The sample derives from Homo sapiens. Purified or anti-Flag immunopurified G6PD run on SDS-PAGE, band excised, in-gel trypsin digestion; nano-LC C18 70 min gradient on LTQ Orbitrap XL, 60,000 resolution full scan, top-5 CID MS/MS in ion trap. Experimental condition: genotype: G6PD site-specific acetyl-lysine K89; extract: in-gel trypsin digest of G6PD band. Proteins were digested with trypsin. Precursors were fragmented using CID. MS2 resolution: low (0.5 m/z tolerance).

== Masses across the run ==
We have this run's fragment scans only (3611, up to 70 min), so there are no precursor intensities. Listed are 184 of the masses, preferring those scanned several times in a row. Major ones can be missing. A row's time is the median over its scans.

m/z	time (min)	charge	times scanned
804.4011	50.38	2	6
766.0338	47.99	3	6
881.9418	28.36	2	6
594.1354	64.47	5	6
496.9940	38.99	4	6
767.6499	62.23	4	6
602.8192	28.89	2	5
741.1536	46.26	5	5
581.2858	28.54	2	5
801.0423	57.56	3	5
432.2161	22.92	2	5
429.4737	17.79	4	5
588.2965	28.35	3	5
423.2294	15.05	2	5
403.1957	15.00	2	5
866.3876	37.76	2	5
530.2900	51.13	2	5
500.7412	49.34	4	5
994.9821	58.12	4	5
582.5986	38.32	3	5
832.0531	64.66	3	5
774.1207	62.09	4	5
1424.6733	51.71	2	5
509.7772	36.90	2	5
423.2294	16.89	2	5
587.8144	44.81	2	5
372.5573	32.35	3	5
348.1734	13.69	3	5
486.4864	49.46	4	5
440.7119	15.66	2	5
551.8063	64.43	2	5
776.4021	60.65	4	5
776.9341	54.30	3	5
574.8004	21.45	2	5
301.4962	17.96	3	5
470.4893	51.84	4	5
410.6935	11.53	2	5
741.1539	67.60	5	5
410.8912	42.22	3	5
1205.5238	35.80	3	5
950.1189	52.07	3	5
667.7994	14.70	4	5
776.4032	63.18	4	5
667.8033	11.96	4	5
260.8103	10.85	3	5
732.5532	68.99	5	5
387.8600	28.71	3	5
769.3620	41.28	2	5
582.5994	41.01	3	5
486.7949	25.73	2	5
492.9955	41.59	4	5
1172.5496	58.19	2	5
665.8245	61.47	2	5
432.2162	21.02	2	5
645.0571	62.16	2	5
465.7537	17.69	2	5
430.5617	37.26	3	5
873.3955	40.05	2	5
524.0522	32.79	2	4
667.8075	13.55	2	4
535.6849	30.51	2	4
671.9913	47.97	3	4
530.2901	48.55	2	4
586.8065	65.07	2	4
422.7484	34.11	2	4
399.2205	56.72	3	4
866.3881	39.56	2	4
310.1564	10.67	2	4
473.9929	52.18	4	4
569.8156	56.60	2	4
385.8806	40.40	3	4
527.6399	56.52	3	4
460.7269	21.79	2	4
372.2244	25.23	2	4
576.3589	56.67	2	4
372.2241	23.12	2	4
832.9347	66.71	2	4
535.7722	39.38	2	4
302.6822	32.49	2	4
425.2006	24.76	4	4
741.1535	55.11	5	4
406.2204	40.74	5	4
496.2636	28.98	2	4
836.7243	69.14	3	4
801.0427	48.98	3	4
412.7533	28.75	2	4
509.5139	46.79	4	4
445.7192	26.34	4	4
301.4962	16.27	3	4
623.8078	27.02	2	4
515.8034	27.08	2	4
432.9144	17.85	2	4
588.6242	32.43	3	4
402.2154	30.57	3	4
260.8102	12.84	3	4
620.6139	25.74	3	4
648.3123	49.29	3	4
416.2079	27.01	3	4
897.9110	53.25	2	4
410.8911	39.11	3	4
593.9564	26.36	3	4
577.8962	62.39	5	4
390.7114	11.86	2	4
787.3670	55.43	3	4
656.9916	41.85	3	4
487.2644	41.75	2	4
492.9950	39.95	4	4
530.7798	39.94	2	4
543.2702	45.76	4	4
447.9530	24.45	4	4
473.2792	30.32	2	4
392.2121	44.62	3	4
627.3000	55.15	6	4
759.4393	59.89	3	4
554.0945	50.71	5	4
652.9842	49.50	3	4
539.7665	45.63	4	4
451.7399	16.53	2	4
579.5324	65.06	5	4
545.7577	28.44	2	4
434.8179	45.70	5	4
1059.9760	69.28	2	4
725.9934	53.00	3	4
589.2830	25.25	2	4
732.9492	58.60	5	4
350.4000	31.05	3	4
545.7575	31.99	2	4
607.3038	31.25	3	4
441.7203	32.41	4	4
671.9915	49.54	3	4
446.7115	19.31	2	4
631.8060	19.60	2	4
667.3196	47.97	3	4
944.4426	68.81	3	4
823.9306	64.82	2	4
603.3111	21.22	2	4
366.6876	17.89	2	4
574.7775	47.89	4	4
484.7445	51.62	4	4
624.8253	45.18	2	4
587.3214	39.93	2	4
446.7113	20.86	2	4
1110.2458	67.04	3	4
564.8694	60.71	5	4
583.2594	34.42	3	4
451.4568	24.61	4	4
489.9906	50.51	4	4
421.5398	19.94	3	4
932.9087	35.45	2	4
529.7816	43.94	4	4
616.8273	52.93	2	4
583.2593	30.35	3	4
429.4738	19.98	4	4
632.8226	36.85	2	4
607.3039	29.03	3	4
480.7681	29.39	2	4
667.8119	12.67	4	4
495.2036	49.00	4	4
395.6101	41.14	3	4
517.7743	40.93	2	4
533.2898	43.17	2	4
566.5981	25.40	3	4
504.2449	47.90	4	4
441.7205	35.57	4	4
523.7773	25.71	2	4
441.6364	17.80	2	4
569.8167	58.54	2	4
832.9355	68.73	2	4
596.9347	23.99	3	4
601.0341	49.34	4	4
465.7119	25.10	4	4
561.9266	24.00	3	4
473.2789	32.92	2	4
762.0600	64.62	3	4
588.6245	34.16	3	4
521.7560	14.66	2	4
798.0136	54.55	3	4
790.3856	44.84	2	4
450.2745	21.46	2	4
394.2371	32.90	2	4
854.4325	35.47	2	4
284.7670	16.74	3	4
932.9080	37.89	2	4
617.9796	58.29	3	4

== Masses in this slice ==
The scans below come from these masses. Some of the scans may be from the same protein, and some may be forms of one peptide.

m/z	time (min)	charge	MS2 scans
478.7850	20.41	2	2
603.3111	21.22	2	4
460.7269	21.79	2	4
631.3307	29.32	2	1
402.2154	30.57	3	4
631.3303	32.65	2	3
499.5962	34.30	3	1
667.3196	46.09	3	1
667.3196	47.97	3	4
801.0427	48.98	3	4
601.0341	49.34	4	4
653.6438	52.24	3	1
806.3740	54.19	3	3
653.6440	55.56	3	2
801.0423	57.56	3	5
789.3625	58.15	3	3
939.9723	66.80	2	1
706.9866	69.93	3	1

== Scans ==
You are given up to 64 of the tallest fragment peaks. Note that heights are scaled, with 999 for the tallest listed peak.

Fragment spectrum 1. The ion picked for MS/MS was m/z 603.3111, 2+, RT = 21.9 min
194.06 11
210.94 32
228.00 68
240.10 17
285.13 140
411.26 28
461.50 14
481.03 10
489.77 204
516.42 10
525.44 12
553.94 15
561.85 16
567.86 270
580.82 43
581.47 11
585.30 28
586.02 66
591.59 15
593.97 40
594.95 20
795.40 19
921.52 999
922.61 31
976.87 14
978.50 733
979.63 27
Ranking:
1. VQPNE[+57.0215]AVYTK (very low, 30%)
Source protein: Glucose-6-phosphate 1-dehydrogenase (G6PD, P11413), if the peptide is right
Peaks accounted for: b2 at 228.00; y8(2+) at 489.77; b7 at 795.40; y8 at 978.50; y8 M+1 at 979.63

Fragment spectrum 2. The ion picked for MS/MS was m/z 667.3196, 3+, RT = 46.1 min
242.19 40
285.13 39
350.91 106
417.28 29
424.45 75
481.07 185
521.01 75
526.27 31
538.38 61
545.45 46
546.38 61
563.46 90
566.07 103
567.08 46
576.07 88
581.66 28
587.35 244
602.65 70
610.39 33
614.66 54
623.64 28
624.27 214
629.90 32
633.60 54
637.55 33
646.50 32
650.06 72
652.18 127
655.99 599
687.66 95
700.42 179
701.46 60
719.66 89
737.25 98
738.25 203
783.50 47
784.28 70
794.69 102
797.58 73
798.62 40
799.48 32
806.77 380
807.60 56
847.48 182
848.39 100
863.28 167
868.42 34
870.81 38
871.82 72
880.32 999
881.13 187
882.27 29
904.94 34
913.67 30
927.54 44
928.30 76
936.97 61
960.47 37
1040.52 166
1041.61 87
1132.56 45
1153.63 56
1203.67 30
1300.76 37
Ranking:
1. LQFHD[+57.0215]VAGDIFHQQC[+57.0215]K (medium, 75%)
2. LQFH[+57.0215]DVAGDIFHQQC[+57.0215]K (very low, 15%)
Source protein: Glucose-6-phosphate 1-dehydrogenase (G6PD, P11413)
Fragments explained for the leading candidate: b2 at 242.19; y5(2+) at 350.91; y3-H2O at 417.28; y6(2+) at 424.45; y7(2+) at 481.07; b9(2+) at 521.01; b4 at 526.27; y4-NH3 at 546.38; y4 at 563.46; y14(3+) at 587.35; y10(2+) at 602.65; y11(2+) at 652.18; y5 at 700.42; y5 M+1 at 701.46; b12(2+) at 719.66; y12(2+) at 738.25; b13(2+) at 783.50; y13(2+) at 806.77; y6 at 847.48; y6 M+1 at 848.39; b7 at 868.42; y14(2+) at 880.32; b15(2+) at 927.54; y7 at 960.47; b9 at 1040.52; b9 M+1 at 1041.61; y9 at 1132.56; b10 at 1153.63; y10 at 1203.67; b11 at 1300.76

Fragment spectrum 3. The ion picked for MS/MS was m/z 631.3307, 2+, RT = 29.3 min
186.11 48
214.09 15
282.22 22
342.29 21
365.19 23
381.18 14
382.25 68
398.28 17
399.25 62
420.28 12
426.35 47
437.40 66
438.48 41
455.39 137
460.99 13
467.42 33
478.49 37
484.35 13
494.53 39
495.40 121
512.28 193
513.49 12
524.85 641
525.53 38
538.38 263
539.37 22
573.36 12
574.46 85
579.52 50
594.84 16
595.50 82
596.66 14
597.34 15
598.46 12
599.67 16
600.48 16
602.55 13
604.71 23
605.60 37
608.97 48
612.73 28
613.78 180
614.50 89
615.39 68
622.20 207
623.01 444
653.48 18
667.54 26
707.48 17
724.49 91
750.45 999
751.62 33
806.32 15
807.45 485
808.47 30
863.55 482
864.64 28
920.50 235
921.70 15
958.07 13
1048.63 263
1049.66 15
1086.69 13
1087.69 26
Ranking:
1. NVK[+57.0215]LPDAYER (medium, 75%)
Source protein: Glucose-6-phosphate 1-dehydrogenase (G6PD, P11413), if the peptide is right
Peaks accounted for: a2 at 186.11; b3-NH3 at 382.25; b3 at 399.25; y3 at 467.42; b4-H2O at 494.53; b4-NH3 at 495.40; b4 at 512.28; y8(2+) at 524.85; y4 at 538.38; y4 M+1 at 539.37; y9(2+) at 574.46; precursor-H2O(2+) at 622.20; b6 at 724.49; y6 at 750.45; y6 M+1 at 751.62; y7 at 863.55; y7 M+1 at 864.64; y8 at 1048.63; y8 M+1 at 1049.66; b9 at 1087.69

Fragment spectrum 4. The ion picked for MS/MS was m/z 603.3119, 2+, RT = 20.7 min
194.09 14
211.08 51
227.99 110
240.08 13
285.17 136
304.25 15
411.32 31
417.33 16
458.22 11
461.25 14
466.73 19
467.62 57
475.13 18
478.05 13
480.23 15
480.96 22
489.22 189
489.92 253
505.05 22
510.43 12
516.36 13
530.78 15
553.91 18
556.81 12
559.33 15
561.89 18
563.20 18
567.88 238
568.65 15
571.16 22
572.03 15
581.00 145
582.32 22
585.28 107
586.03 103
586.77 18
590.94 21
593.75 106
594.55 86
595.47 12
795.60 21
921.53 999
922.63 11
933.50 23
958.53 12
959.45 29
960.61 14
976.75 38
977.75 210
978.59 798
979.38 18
Ranking:
1. VQPNE[+57.0215]AVYTK (low, 50%)
Source protein: Glucose-6-phosphate 1-dehydrogenase (G6PD, P11413), if the peptide is right
Peaks accounted for: b2-NH3 at 211.08; b2 at 227.99; y8-H2O(2+) at 480.96; y8(2+) at 489.92; b7 at 795.60; y8 at 978.59

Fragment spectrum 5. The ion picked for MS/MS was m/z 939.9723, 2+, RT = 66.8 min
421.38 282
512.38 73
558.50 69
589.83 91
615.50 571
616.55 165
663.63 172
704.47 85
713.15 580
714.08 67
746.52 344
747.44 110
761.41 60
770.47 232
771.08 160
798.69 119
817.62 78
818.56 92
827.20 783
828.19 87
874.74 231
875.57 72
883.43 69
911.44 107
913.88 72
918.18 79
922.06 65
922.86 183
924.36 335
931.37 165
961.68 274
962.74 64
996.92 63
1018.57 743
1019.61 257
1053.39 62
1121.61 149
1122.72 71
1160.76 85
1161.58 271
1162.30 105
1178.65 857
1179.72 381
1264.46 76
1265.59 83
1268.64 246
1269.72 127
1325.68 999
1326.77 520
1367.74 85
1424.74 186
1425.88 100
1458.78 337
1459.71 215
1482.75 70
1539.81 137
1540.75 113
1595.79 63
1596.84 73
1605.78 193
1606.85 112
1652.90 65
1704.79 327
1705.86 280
Ranking:
1. LILDVFC[+57.0215]GSQMH[+57.0215]FVR (medium, 70%)
Source protein: Glucose-6-phosphate 1-dehydrogenase (G6PD, P11413), if the peptide is right
Peaks accounted for: y3 at 421.38; y9(2+) at 589.83; y4 at 615.50; y4 M+1 at 616.55; y10(2+) at 663.63; y11(2+) at 713.15; y5 at 746.52; y5 M+1 at 747.44; y12-H2O(2+) at 761.41; y12(2+) at 770.47; y13(2+) at 827.20; y14(2+) at 883.43; precursor-H2O(2+) at 931.37; y7 at 961.68; y7 M+1 at 962.74; y8 at 1018.57; y8 M+1 at 1019.61; y9-NH3 at 1161.58; y9 at 1178.65; y9 M+1 at 1179.72; y10 at 1325.68; y10 M+1 at 1326.77; y11 at 1424.74; y11 M+1 at 1425.88; b12 at 1458.78; b12 M+1 at 1459.71; y12 at 1539.81; y12 M+1 at 1540.75; b13 at 1605.78; b13 M+1 at 1606.85; y13 at 1652.90; b14 at 1704.79; b14 M+1 at 1705.86

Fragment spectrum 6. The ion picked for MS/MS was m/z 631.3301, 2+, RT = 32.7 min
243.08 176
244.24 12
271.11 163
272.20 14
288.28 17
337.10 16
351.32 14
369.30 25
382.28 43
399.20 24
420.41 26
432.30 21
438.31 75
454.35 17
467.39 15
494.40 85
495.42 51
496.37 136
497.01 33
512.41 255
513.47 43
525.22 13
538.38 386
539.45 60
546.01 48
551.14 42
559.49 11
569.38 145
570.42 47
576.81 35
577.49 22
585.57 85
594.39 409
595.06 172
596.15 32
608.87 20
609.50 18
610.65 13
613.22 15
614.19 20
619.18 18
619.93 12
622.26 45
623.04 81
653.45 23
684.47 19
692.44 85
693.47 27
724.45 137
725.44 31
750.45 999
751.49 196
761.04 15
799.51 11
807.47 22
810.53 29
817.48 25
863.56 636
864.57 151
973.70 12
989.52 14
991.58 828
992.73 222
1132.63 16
Ranking:
1. [+57.0215]-NVKLPDAYER (medium, 80%)
Source protein: Glucose-6-phosphate 1-dehydrogenase (G6PD, P11413), if the peptide is right
Peaks accounted for: a2 at 243.08; b2 at 271.11; b3-NH3 at 382.28; b3 at 399.20; y7(2+) at 432.30; b4-H2O at 494.40; y8(2+) at 496.37; b4 at 512.41; b4 M+1 at 513.47; y4 at 538.38; y4 M+1 at 539.45; y9(2+) at 546.01; b5 at 609.50; y5 at 653.45; b6 at 724.45; b6 M+1 at 725.44; y6 at 750.45; y6 M+1 at 751.49; y7 at 863.56; y7 M+1 at 864.57; y8 at 991.58; y8 M+1 at 992.73

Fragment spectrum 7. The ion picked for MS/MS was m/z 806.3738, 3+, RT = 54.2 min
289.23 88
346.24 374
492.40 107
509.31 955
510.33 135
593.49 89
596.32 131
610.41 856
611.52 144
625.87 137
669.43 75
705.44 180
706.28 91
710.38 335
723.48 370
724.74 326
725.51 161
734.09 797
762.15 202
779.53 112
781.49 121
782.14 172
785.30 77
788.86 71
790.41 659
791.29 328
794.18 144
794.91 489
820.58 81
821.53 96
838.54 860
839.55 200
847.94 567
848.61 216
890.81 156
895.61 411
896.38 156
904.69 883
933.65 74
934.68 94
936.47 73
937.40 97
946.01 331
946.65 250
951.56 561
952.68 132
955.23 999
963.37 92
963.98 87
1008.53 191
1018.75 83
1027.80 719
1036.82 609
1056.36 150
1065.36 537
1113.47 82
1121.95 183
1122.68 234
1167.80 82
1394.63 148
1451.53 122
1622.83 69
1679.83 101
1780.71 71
Ranking:
1. K[+57.0215]PGM[+15.9949]FFNPEESELDLTYGNR (very low, 35%)
2. [+57.0215]-KPGM[+15.9949]FFNPEESELDLTYGNR (very low, 30%)
Source protein: Glucose-6-phosphate 1-dehydrogenase (G6PD, P11413), if the peptide is right
Fragments explained for the leading candidate: y2 at 289.23; y3 at 346.24; y4-NH3 at 492.40; y4 at 509.31; y4 M+1 at 510.33; y5 at 610.41; y5 M+1 at 611.52; b10(2+) at 625.87; b11(2+) at 669.43; y6-H2O at 705.44; y6-H2O M+1 at 706.28; y6 at 723.48; b12(2+) at 734.09; y13(2+) at 762.15; b6 at 781.49; b13(2+) at 790.41; y7-H2O at 820.58; y7-NH3 at 821.53; y7 at 838.54; y7 M+1 at 839.55; b14(2+) at 847.94; b7 or b15-H2O(2+) at 895.61; b15(2+) at 904.69; y8-H2O at 933.65; b16-H2O(2+) at 946.01; y8 at 951.56; y8 M+1 at 952.68; b16(2+) at 955.23; b17(2+) at 1036.82; b18(2+) at 1065.36; b19(2+) at 1121.95; y10 at 1167.80

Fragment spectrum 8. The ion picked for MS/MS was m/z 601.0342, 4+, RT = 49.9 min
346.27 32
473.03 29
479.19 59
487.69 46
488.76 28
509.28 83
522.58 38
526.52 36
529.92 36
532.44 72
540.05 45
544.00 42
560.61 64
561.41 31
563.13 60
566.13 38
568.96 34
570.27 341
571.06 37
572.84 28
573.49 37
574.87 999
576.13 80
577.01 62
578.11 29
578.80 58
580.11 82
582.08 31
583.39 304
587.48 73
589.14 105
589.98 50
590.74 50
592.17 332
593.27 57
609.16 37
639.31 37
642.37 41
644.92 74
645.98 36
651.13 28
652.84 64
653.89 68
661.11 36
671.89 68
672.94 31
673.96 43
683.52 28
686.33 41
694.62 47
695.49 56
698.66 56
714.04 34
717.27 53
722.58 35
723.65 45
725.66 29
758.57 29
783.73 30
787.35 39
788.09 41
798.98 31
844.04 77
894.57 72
Ranking: not identified

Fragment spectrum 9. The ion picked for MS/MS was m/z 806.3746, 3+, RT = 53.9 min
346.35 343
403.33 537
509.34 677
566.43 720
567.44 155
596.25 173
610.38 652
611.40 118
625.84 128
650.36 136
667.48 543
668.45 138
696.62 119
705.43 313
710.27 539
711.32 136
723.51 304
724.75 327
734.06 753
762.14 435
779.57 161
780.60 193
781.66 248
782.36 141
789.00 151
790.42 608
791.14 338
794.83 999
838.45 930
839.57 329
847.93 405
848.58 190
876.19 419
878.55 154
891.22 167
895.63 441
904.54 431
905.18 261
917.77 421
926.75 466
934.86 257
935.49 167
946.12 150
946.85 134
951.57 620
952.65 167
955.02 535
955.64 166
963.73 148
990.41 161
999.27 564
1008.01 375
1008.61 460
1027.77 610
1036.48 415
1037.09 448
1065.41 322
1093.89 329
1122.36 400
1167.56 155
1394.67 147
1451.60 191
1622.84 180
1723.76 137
Ranking:
1. K[+57.0215]PGM[+15.9949]FFNPEESELDLTYGNR (very low, 35%)
2. [+57.0215]-KPGM[+15.9949]FFNPEESELDLTYGNR (very low, 30%)
Source protein: Glucose-6-phosphate 1-dehydrogenase (G6PD, P11413), if the peptide is right
Fragments explained for the leading candidate: y3 at 346.35; y4 at 509.34; y5 at 610.38; y5 M+1 at 611.40; b10(2+) at 625.84; y6 at 723.51; b12(2+) at 734.06; y13(2+) at 762.14; b13-H2O(2+) at 781.66; b13(2+) at 790.42; y7 at 838.45; y7 M+1 at 839.57; b14(2+) at 847.93; b7-NH3 at 878.55; b15-H2O(2+) or b7 at 895.63; b15(2+) at 904.54; b16-H2O(2+) at 946.12; y8 at 951.57; y8 M+1 at 952.65; b16(2+) at 955.02; b17(2+) at 1036.48; b18(2+) at 1065.41; b19(2+) at 1122.36; y10 at 1167.56

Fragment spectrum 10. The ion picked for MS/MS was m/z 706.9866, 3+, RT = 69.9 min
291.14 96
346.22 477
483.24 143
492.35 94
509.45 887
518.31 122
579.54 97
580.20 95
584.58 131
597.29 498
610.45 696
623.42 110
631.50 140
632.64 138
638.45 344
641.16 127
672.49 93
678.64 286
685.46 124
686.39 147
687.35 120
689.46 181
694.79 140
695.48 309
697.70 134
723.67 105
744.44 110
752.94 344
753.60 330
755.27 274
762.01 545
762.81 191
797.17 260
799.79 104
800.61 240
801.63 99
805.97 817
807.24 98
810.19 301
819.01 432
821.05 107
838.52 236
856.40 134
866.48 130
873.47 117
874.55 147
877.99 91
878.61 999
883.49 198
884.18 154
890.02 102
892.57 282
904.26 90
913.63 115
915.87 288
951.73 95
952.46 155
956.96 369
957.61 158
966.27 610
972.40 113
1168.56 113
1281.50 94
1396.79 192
Ranking:
1. GMFFNPEESELDLTYGNR (high, 99%)
Source protein: Glucose-6-phosphate 1-dehydrogenase (G6PD, P11413)
Peaks accounted for: y3 at 346.22; b4 at 483.24; y4-NH3 at 492.35; y4 at 509.45; y10(2+) at 584.58; b5 at 597.29; y5 at 610.45; y6 at 723.67; y13(2+) at 762.01; b14-H2O(2+) at 797.17; b14(2+) at 805.97; y14(2+) at 819.01; y7 at 838.52; b15-H2O(2+) at 878.61; y15(2+) at 892.57; b16(2+) at 915.87; y8 at 951.73; b8 at 952.46; y16(2+) at 966.27; b10 at 1168.56; b11 at 1281.50; b12 at 1396.79

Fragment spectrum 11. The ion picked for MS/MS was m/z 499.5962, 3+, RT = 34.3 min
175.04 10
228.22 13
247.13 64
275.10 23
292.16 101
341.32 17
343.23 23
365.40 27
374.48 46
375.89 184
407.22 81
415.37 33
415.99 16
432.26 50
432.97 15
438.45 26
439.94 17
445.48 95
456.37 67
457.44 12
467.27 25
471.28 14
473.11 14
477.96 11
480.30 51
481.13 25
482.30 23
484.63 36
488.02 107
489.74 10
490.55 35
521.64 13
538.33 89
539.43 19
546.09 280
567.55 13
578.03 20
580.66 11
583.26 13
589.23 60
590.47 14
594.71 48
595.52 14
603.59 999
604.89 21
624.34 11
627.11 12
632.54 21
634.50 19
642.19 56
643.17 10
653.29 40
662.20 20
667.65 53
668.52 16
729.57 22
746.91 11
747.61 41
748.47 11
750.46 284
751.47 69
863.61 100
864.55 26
Ranking:
1. YKN[+0.9840]VKLPDAYER (high, 98%)
Source protein: Glucose-6-phosphate 1-dehydrogenase (G6PD, P11413)
Peaks accounted for: b2 at 292.16; b6(2+) at 374.48; y6(2+) at 375.89; b3 at 407.22; y7(2+) at 432.26; y11(3+) at 445.48; y3 at 467.27; b8(2+) at 480.30; y4 at 538.33; y4 M+1 at 539.43; y9(2+) at 546.09; y10(2+) at 603.59; y5 at 653.29; y11(2+) at 667.65; b6-H2O at 729.57; b6 at 747.61; b6 M+1 at 748.47; y6 at 750.46; y6 M+1 at 751.47; y7 at 863.61; y7 M+1 at 864.55

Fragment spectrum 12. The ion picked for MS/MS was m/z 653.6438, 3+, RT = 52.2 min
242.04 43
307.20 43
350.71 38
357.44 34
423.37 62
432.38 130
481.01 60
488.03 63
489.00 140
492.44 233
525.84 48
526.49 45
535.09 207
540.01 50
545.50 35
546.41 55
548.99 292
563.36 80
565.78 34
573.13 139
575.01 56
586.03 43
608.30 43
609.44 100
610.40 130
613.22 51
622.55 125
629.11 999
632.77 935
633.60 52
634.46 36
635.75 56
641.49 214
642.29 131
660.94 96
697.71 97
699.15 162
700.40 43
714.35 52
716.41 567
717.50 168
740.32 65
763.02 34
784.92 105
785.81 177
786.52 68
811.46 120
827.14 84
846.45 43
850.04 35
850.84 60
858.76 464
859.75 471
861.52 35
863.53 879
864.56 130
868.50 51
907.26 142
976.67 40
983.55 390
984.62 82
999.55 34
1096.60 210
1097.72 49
Ranking:
1. LQFHDVAGDIFH[+15.9949]QQC[+57.0215]K (medium, 70%)
Source protein: Glucose-6-phosphate 1-dehydrogenase (G6PD, P11413), if the peptide is right
Peaks accounted for: y2 at 307.20; y6(2+) at 432.38; y7(2+) at 489.00; b9(2+) at 492.44; b4 at 526.49; b10(2+) at 548.99; y4 at 563.36; y9(2+) at 575.01; y10(2+) at 610.40; b11(2+) at 622.55; b5 at 641.49; b12(2+) at 699.15; y5 at 716.41; b6 at 740.32; b13(2+) at 763.02; y13(2+) at 785.81; b7 at 811.46; b14(2+) at 827.14; y6-NH3 at 846.45; y14(2+) at 859.75; y6 at 863.53; y6 M+1 at 864.56; b8 at 868.50; b15(2+) at 907.26; y7 at 976.67; b9 at 983.55; b9 M+1 at 984.62; b10 at 1096.60; b10 M+1 at 1097.72

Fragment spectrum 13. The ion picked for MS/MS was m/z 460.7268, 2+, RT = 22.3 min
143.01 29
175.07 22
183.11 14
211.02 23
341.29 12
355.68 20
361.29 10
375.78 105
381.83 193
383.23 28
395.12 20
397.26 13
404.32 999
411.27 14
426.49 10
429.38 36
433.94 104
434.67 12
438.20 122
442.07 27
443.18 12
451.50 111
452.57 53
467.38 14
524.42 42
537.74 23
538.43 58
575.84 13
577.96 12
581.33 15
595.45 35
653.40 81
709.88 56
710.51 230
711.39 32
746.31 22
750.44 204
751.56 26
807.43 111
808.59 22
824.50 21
Ranking:
1. LPDAYE[+57.0215]R (low, 60%)
2. LPD[+57.0215]AYER (very low, 10%)
Source protein: Glucose-6-phosphate 1-dehydrogenase (G6PD, P11413), if the peptide is right
Fragments explained for the leading candidate: y1 at 175.07; b2 at 211.02; b4 at 397.26; y6(2+) at 404.32; precursor-H2O(2+) at 451.50; y3 at 524.42; y4 at 595.45; y5 at 710.51; y5 M+1 at 711.39; b6 at 746.31; y6 at 807.43; y6 M+1 at 808.59

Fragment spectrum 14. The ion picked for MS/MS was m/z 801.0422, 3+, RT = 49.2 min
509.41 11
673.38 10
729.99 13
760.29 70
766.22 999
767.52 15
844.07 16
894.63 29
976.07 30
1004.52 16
Ranking: no confident match

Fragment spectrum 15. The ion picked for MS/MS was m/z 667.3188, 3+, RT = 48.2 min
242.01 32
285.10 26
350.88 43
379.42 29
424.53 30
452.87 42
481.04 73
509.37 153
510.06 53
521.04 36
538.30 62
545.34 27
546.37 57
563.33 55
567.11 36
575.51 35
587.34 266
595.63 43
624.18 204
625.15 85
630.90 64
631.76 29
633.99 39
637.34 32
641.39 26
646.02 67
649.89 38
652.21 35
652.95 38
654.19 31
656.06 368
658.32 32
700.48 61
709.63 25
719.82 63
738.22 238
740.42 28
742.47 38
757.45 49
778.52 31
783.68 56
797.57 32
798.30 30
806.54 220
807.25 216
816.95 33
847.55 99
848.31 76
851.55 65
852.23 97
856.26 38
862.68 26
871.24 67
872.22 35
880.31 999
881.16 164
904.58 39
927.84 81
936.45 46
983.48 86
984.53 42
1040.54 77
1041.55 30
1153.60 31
Ranking: unidentified

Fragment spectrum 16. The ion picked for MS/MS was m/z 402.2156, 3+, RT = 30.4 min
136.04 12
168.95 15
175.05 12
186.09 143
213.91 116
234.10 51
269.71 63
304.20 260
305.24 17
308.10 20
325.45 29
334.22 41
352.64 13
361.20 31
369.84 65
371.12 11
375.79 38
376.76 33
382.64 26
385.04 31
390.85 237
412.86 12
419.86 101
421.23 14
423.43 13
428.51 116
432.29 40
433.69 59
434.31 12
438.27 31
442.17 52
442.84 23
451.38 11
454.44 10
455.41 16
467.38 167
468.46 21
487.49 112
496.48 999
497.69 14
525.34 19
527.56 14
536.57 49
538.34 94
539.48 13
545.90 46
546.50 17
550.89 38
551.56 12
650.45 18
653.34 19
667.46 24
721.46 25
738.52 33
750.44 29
Compared with scan 11, the neutral mass is about 292.14 Da lighter. Recurring here: scan 11's y3, y4, y5, y6, y6(2+), y7(2+) and y9(2+). Shifted by that mass, divided by the ion's charge: scan 11's b8(2+) to 334.22 (b6(2+) here).
Ranking:
1. NVKLPDAYER (high, 99%)
Source protein: Glucose-6-phosphate 1-dehydrogenase (G6PD, P11413)
Peaks accounted for: a2 at 186.09; y4(2+) at 269.71; y2 at 304.20; b6(2+) at 334.22; b7(2+) at 369.84; y6(2+) at 375.79; y7(2+) at 432.29; y3 at 467.38; y3 M+1 at 468.46; y8-H2O(2+) at 487.49; y8(2+) at 496.48; y4 at 538.34; y4 M+1 at 539.48; y9(2+) at 545.90; y5 at 653.34; b6 at 667.46; b7-NH3 at 721.46; b7 at 738.52; y6 at 750.44

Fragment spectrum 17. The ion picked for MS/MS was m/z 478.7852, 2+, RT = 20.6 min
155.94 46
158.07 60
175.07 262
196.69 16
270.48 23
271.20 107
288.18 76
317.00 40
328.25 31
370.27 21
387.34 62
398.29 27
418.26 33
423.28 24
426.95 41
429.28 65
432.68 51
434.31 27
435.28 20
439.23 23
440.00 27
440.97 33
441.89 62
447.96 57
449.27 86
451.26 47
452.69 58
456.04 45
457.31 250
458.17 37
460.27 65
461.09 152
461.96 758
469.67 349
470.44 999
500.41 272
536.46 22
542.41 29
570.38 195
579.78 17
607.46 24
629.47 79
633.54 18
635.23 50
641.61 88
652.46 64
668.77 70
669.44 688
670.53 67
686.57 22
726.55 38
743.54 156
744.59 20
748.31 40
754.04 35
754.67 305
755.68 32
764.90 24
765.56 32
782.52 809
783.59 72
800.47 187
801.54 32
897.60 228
Ranking:
1. [+57.0215]-RNELVIR (medium, 70%)
Source protein: Glucose-6-phosphate 1-dehydrogenase (G6PD, P11413), if the peptide is right
Peaks accounted for: y1 at 175.07; y2-NH3 at 271.20; y2 at 288.18; b2 at 328.25; y3-NH3 at 370.27; y3 at 387.34; a3 at 429.28; b3-H2O at 439.23; b3 at 457.31; b3 M+1 at 458.17; precursor-H2O(2+) at 469.67; y4 at 500.41; a4 at 542.41; b4 at 570.38; y5 at 629.47; b5-NH3 at 652.46; b5 at 669.44; b5 M+1 at 670.53; y6-NH3 at 726.55; y6 at 743.54; y6 M+1 at 744.59; b6-NH3 at 765.56; b6 at 782.52; b6 M+1 at 783.59

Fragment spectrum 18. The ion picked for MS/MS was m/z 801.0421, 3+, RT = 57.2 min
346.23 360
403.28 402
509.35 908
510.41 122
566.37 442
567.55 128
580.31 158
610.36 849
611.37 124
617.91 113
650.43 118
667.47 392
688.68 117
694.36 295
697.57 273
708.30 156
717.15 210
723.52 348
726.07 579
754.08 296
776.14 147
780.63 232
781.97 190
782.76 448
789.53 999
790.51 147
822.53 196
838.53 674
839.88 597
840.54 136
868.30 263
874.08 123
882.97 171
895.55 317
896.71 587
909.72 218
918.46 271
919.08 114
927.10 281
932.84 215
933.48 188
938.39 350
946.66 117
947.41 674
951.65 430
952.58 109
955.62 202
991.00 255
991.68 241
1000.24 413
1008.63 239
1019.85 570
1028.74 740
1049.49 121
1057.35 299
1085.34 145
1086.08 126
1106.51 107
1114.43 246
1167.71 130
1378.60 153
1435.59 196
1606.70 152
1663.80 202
Ranking: no reliable match

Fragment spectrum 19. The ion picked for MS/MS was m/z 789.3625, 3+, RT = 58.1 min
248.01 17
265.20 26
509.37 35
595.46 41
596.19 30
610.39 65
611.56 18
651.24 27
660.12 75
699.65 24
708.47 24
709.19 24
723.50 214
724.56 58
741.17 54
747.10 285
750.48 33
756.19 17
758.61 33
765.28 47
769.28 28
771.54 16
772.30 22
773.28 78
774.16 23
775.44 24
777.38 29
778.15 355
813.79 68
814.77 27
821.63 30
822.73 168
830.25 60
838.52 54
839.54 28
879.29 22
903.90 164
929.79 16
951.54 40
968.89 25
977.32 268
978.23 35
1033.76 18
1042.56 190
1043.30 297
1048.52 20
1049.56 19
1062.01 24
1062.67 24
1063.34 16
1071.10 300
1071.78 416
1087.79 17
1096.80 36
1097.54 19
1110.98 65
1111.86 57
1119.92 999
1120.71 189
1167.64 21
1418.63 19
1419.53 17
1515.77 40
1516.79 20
Relative to scan 10, this peptide measures about 247.13 Da heavier. The peaks in common include scan 10's y4, y5, y6, y7 and y8.
Ranking:
1. KPGMFFNPEESELDLTYGNR, carrying a sodium ion in place of a proton (+21.982 Da) at an undetermined site (fairly high, 90%)
Source protein: Glucose-6-phosphate 1-dehydrogenase (G6PD, P11413)
Peaks accounted for: b3-H2O at 265.20; y4 at 509.37; y10(2+) at 595.46; y5 at 610.39; y5 M+1 at 611.56; y11(2+) at 660.12; y6 at 723.50; b13(2+) at 765.28; y13(2+) at 773.28; b14(2+) at 822.73; y14(2+) at 830.25; y7 at 838.52; y7 M+1 at 839.54; b15(2+) at 879.29; y15(2+) at 903.90; y8 at 951.54; y16(2+) at 977.32; y17(2+) at 1042.56; y18-H2O(2+) at 1062.01; y18(2+) at 1071.10; b19(2+) at 1096.80; y19(2+) at 1119.92

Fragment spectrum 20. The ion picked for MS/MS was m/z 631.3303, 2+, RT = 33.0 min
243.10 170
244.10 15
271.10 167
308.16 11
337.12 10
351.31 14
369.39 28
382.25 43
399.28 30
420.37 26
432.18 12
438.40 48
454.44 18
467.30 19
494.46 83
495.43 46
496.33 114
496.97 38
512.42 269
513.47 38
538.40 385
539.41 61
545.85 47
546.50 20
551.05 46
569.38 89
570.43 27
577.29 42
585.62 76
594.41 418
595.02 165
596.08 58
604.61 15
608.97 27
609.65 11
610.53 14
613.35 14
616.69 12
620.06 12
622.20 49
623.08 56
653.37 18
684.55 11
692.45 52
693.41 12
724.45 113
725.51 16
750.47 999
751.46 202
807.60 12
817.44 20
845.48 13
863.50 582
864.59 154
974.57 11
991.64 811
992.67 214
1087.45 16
Compared with scan 16, this peptide measures about 57.02 Da heavier. The peaks in common include scan 16's y3, y4, y6, y8(2+) and y9(2+). Moved by the same mass: scan 16's b6 to 724.45.
Ranking:
1. [+57.0215]-NVKLPDAYER (medium, 80%)
Source protein: Glucose-6-phosphate 1-dehydrogenase (G6PD, P11413), if the peptide is right
Peaks accounted for: a2 at 243.10; b2 at 271.10; b3-NH3 at 382.25; b3 at 399.28; y3 at 467.30; b4-H2O at 494.46; y8(2+) at 496.33; b4 at 512.42; b4 M+1 at 513.47; y4 at 538.40; y4 M+1 at 539.41; y9(2+) at 545.85; b6 at 724.45; b6 M+1 at 725.51; y6 at 750.47; y6 M+1 at 751.46; y7 at 863.50; y7 M+1 at 864.59; y8 at 991.64; y8 M+1 at 992.67

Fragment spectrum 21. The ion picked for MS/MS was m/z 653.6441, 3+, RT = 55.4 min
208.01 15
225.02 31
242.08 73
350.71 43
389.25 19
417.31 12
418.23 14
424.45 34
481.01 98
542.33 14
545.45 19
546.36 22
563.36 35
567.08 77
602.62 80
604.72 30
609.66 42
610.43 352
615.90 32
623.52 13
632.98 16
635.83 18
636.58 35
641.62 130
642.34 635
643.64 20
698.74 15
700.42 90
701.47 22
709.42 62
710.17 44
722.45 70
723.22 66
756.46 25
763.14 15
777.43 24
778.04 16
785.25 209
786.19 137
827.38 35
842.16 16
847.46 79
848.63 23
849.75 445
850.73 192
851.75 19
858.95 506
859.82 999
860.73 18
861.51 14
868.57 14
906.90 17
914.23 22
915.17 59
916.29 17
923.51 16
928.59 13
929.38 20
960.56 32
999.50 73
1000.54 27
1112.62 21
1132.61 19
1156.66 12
Ranking:
1. LQFH[+15.9949]DVAGDIFHQQC[+57.0215]K (fairly high, 90%)
Source protein: Glucose-6-phosphate 1-dehydrogenase (G6PD, P11413)
Peaks accounted for: b2 at 242.08; y5(2+) at 350.71; y6(2+) at 424.45; y7(2+) at 481.01; y4 at 563.36; y10(2+) at 602.62; y5 at 700.42; y5 M+1 at 701.47; y12(2+) at 709.42; b6 at 756.46; b7 at 827.38; y6 at 847.46; y6 M+1 at 848.63; y14(2+) at 859.82; y7 at 960.56; b9 at 999.50; b9 M+1 at 1000.54; b10 at 1112.62; y9 at 1132.61

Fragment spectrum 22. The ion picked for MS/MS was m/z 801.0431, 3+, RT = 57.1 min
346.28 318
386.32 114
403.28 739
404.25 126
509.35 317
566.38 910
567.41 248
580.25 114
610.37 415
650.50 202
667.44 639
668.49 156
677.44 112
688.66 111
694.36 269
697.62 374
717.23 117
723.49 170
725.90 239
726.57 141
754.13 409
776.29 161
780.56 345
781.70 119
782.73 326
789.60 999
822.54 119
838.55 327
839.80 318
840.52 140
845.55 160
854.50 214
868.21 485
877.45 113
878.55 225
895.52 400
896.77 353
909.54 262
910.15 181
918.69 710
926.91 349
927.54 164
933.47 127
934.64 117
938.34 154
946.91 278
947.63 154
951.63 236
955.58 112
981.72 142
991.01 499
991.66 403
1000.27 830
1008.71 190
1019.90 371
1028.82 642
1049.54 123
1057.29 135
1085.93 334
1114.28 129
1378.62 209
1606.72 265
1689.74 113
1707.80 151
Compared with scan 19, this peptide measures about 35.04 Da heavier. Shared peaks include that scan's y4, y5 and y6. Moved by the same mass, divided by the ion's charge: that scan's b14(2+) to 839.80, b19(2+) to 1114.28, y11(2+) to 677.44.
Ranking:
1. KPGMFFNPEESELD[+57.0215]LTYGNR (low, 55%)
2. KPGMFFNPEESE[+57.0215]LDLTYGNR (very low, 5%)
3. KPGMFFNPEE[+57.0215]SELDLTYGNR (very low, 5%)
Source protein: Glucose-6-phosphate 1-dehydrogenase (G6PD, P11413), if the peptide is right
Fragments explained for the leading candidate: y3 at 346.28; a4 at 386.32; y4 at 509.35; b10-H2O(2+) at 580.25; y5 at 610.37; y11(2+) at 677.44; b12-H2O(2+) at 688.66; b12(2+) at 697.62; y6 at 723.49; b13(2+) at 754.13; b7 at 822.54; b14(2+) at 839.80; y7-H2O at 877.45; y7-NH3 at 878.55; y7 at 895.52; b16(2+) at 946.91; y8 at 1008.71; b17(2+) at 1028.82; b18(2+) at 1057.29; b19(2+) at 1114.28

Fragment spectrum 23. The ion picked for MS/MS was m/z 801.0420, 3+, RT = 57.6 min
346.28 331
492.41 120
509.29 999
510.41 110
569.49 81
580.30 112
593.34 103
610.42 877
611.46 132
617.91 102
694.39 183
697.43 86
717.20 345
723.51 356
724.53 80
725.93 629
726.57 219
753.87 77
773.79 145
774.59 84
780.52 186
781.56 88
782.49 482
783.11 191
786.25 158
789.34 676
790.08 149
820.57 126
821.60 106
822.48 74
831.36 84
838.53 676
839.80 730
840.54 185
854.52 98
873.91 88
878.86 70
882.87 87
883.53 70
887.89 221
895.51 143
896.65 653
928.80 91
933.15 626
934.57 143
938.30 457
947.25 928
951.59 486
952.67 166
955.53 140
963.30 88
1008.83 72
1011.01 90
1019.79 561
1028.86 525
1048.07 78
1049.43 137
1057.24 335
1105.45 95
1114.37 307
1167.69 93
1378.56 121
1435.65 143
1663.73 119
Ranking:
1. KPGMFFNPE[+57.0215]ESELDLTYGNR (very low, 35%)
2. KPGMFFNPEE[+57.0215]SELDLTYGNR (very low, 20%)
3. KPGMFFNPEESE[+57.0215]LDLTYGNR (very low, 10%)
Source protein: Glucose-6-phosphate 1-dehydrogenase (G6PD, P11413), if the peptide is right
Fragments explained for the leading candidate: y3 at 346.28; y4-NH3 at 492.41; y4 at 509.29; y4 M+1 at 510.41; y5-NH3 at 593.34; y5 at 610.42; y5 M+1 at 611.46; b10(2+) at 617.91; y6 at 723.51; y6 M+1 at 724.53; b12(2+) at 725.93; b13(2+) at 782.49; y7-H2O at 820.57; b7 at 822.48; y7 at 838.53; b14(2+) at 839.80; b15(2+) at 896.65; y8-NH3 at 934.57; b16(2+) at 947.25; y8 at 951.59; y8 M+1 at 952.67; b17-H2O(2+) at 1019.79; b17(2+) at 1028.86; b18-H2O(2+) at 1048.07; b18(2+) at 1057.24; b19(2+) at 1114.37; y10 at 1167.69

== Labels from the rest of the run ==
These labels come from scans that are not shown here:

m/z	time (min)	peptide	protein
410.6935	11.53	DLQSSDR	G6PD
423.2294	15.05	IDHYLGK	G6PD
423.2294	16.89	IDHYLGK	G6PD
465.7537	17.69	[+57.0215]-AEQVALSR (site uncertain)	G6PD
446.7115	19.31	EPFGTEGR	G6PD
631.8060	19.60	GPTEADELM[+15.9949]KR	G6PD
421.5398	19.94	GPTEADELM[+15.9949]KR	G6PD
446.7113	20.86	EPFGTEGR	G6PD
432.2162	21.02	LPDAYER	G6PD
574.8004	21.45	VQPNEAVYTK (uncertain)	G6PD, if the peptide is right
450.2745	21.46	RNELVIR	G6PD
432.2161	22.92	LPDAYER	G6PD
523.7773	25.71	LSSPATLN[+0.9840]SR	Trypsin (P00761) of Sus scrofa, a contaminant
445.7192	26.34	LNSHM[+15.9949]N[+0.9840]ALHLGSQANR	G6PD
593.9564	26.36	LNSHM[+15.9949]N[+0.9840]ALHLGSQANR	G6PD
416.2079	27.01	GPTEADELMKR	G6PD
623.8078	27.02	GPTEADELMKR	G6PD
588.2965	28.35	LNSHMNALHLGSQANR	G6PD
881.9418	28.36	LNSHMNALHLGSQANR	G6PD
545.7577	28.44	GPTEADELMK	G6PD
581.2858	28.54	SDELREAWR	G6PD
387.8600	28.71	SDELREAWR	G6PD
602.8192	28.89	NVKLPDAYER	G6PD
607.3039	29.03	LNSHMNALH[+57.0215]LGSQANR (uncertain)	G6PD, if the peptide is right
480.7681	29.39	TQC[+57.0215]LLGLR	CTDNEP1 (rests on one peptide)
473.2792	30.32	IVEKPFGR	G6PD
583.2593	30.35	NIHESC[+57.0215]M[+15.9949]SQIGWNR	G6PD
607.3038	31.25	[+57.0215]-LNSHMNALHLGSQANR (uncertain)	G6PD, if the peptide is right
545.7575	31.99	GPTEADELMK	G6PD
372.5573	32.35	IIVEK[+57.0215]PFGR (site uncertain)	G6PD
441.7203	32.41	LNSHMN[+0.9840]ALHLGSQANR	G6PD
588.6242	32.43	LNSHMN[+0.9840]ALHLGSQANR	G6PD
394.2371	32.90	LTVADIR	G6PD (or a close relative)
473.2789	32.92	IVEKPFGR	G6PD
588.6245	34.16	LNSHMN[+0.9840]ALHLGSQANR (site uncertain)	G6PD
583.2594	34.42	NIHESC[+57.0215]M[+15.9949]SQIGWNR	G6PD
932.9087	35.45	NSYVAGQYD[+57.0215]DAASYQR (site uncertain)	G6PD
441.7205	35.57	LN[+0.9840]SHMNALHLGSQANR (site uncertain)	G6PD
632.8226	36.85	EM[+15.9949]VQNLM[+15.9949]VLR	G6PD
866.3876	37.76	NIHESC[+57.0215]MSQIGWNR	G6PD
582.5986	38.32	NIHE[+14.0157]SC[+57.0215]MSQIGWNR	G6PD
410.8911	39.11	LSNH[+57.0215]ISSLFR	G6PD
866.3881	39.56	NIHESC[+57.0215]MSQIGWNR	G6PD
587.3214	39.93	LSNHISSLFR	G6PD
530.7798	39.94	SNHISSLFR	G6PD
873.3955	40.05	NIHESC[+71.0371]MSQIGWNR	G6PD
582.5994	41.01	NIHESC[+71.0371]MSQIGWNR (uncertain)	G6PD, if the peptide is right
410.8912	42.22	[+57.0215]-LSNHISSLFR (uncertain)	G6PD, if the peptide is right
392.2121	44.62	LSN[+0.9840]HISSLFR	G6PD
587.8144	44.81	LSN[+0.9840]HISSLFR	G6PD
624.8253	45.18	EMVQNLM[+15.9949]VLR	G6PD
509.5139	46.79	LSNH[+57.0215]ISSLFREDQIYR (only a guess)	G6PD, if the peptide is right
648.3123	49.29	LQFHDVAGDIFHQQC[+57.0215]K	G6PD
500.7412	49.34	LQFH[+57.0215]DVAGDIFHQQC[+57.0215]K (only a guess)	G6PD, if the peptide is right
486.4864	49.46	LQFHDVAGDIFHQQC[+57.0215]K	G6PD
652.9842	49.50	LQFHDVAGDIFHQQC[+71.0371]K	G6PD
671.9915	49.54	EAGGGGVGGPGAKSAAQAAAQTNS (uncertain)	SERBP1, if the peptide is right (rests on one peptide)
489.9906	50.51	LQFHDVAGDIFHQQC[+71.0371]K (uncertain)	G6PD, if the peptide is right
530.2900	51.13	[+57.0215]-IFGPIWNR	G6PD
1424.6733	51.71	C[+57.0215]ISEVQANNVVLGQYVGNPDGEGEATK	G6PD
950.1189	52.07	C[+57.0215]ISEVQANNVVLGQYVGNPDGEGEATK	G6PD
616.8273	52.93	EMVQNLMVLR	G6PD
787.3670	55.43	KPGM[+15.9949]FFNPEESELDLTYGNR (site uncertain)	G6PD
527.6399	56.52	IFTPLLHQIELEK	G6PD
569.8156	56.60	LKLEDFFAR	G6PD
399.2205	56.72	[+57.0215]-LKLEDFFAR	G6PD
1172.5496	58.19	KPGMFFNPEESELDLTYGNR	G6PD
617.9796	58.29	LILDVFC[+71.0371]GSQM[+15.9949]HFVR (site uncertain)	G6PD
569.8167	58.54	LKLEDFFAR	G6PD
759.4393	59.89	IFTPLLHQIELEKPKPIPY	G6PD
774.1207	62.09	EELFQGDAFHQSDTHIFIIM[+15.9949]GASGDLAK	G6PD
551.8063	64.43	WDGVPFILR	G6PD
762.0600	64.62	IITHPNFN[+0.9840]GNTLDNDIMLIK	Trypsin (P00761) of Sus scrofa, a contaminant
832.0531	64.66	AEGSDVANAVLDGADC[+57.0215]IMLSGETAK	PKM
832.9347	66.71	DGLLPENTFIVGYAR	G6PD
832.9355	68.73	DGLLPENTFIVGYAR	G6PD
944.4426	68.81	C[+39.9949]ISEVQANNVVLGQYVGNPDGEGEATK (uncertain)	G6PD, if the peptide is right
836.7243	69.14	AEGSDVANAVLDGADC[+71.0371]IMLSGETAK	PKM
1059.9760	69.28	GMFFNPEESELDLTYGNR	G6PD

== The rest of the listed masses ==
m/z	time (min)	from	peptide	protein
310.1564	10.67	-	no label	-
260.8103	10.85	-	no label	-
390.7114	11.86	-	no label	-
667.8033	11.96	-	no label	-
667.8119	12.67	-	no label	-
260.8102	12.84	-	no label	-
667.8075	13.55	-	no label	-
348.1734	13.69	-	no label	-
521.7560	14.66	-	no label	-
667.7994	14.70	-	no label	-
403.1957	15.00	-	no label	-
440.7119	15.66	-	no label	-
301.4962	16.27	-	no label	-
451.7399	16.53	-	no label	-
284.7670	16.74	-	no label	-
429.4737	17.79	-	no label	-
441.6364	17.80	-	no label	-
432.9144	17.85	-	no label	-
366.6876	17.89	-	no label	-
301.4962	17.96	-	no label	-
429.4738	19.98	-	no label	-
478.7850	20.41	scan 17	[+57.0215]-RNELVIR (uncertain)	G6PD, if the peptide is right
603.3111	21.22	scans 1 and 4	VQPNE[+57.0215]AVYTK (uncertain)	G6PD, if the peptide is right
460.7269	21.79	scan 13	LPDAYE[+57.0215]R (uncertain)	G6PD, if the peptide is right
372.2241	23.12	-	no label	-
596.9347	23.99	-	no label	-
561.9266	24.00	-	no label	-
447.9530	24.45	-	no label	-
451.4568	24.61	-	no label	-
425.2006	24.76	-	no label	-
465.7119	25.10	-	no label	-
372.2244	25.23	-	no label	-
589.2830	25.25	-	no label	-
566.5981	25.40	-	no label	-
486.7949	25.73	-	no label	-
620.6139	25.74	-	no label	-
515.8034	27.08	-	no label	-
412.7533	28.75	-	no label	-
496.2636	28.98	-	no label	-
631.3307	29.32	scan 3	NVK[+57.0215]LPDAYER (uncertain)	G6PD, if the peptide is right
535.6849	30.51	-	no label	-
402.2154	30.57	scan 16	NVKLPDAYER	G6PD
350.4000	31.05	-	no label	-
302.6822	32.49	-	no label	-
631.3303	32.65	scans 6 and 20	[+57.0215]-NVKLPDAYER (uncertain)	G6PD, if the peptide is right
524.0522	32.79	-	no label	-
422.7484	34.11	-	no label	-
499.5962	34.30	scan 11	YKN[+0.9840]VKLPDAYER	G6PD
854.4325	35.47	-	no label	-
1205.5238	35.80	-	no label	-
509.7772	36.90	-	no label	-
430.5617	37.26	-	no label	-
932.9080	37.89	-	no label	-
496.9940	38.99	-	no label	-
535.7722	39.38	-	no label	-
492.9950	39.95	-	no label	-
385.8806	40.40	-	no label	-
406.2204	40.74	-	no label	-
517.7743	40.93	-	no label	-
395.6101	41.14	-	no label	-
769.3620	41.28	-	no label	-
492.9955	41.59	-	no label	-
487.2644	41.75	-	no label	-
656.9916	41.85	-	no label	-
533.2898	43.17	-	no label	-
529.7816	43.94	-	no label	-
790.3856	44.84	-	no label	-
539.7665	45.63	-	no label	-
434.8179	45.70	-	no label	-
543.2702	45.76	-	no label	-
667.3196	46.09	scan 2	LQFHD[+57.0215]VAGDIFHQQC[+57.0215]K (site uncertain)	G6PD
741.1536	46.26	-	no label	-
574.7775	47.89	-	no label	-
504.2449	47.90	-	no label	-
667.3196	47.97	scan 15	no label	-
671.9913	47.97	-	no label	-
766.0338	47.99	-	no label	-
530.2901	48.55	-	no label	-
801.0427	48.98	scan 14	no label	-
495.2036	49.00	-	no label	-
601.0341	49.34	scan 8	no label	-
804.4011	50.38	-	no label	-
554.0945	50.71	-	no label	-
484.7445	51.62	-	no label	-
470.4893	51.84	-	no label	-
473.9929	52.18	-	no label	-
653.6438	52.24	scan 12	LQFHDVAGDIFH[+15.9949]QQC[+57.0215]K (uncertain)	G6PD, if the peptide is right
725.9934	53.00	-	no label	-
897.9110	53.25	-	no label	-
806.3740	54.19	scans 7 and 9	K[+57.0215]PGM[+15.9949]FFNPEESELDLTYGNR (only a guess)	G6PD, if the peptide is right
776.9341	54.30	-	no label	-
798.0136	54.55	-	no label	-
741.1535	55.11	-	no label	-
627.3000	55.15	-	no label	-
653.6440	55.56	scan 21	LQFH[+15.9949]DVAGDIFHQQC[+57.0215]K	G6PD
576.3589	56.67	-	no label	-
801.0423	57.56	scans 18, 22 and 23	KPGMFFNPEESELD[+57.0215]LTYGNR (uncertain)	G6PD, if the peptide is right
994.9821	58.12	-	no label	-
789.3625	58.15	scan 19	KPGMFFNPEESELDLTYGNR + a sodium ion in place of a proton (+21.982 Da) (site open)	G6PD
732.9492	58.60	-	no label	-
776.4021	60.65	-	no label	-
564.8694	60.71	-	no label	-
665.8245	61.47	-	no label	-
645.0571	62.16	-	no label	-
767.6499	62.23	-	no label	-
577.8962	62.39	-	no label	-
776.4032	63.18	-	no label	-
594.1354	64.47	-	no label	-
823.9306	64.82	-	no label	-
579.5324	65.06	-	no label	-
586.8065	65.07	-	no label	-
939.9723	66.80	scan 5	LILDVFC[+57.0215]GSQMH[+57.0215]FVR (uncertain)	G6PD, if the peptide is right
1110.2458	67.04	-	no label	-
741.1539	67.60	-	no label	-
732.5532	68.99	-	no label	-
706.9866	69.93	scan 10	GMFFNPEESELDLTYGNR	G6PD

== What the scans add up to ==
- Scans 2, 10, 11, 16, 19 and 21: 5 peptides of Glucose-6-phosphate 1-dehydrogenase (G6PD, P11413). These scans cover residues 371-386 and 408-439 of its 515 residues. Scans 1, 3, 4, 5, 6, 7, 9, 12, 13, 17, 20, 22 and 23 may belong here too.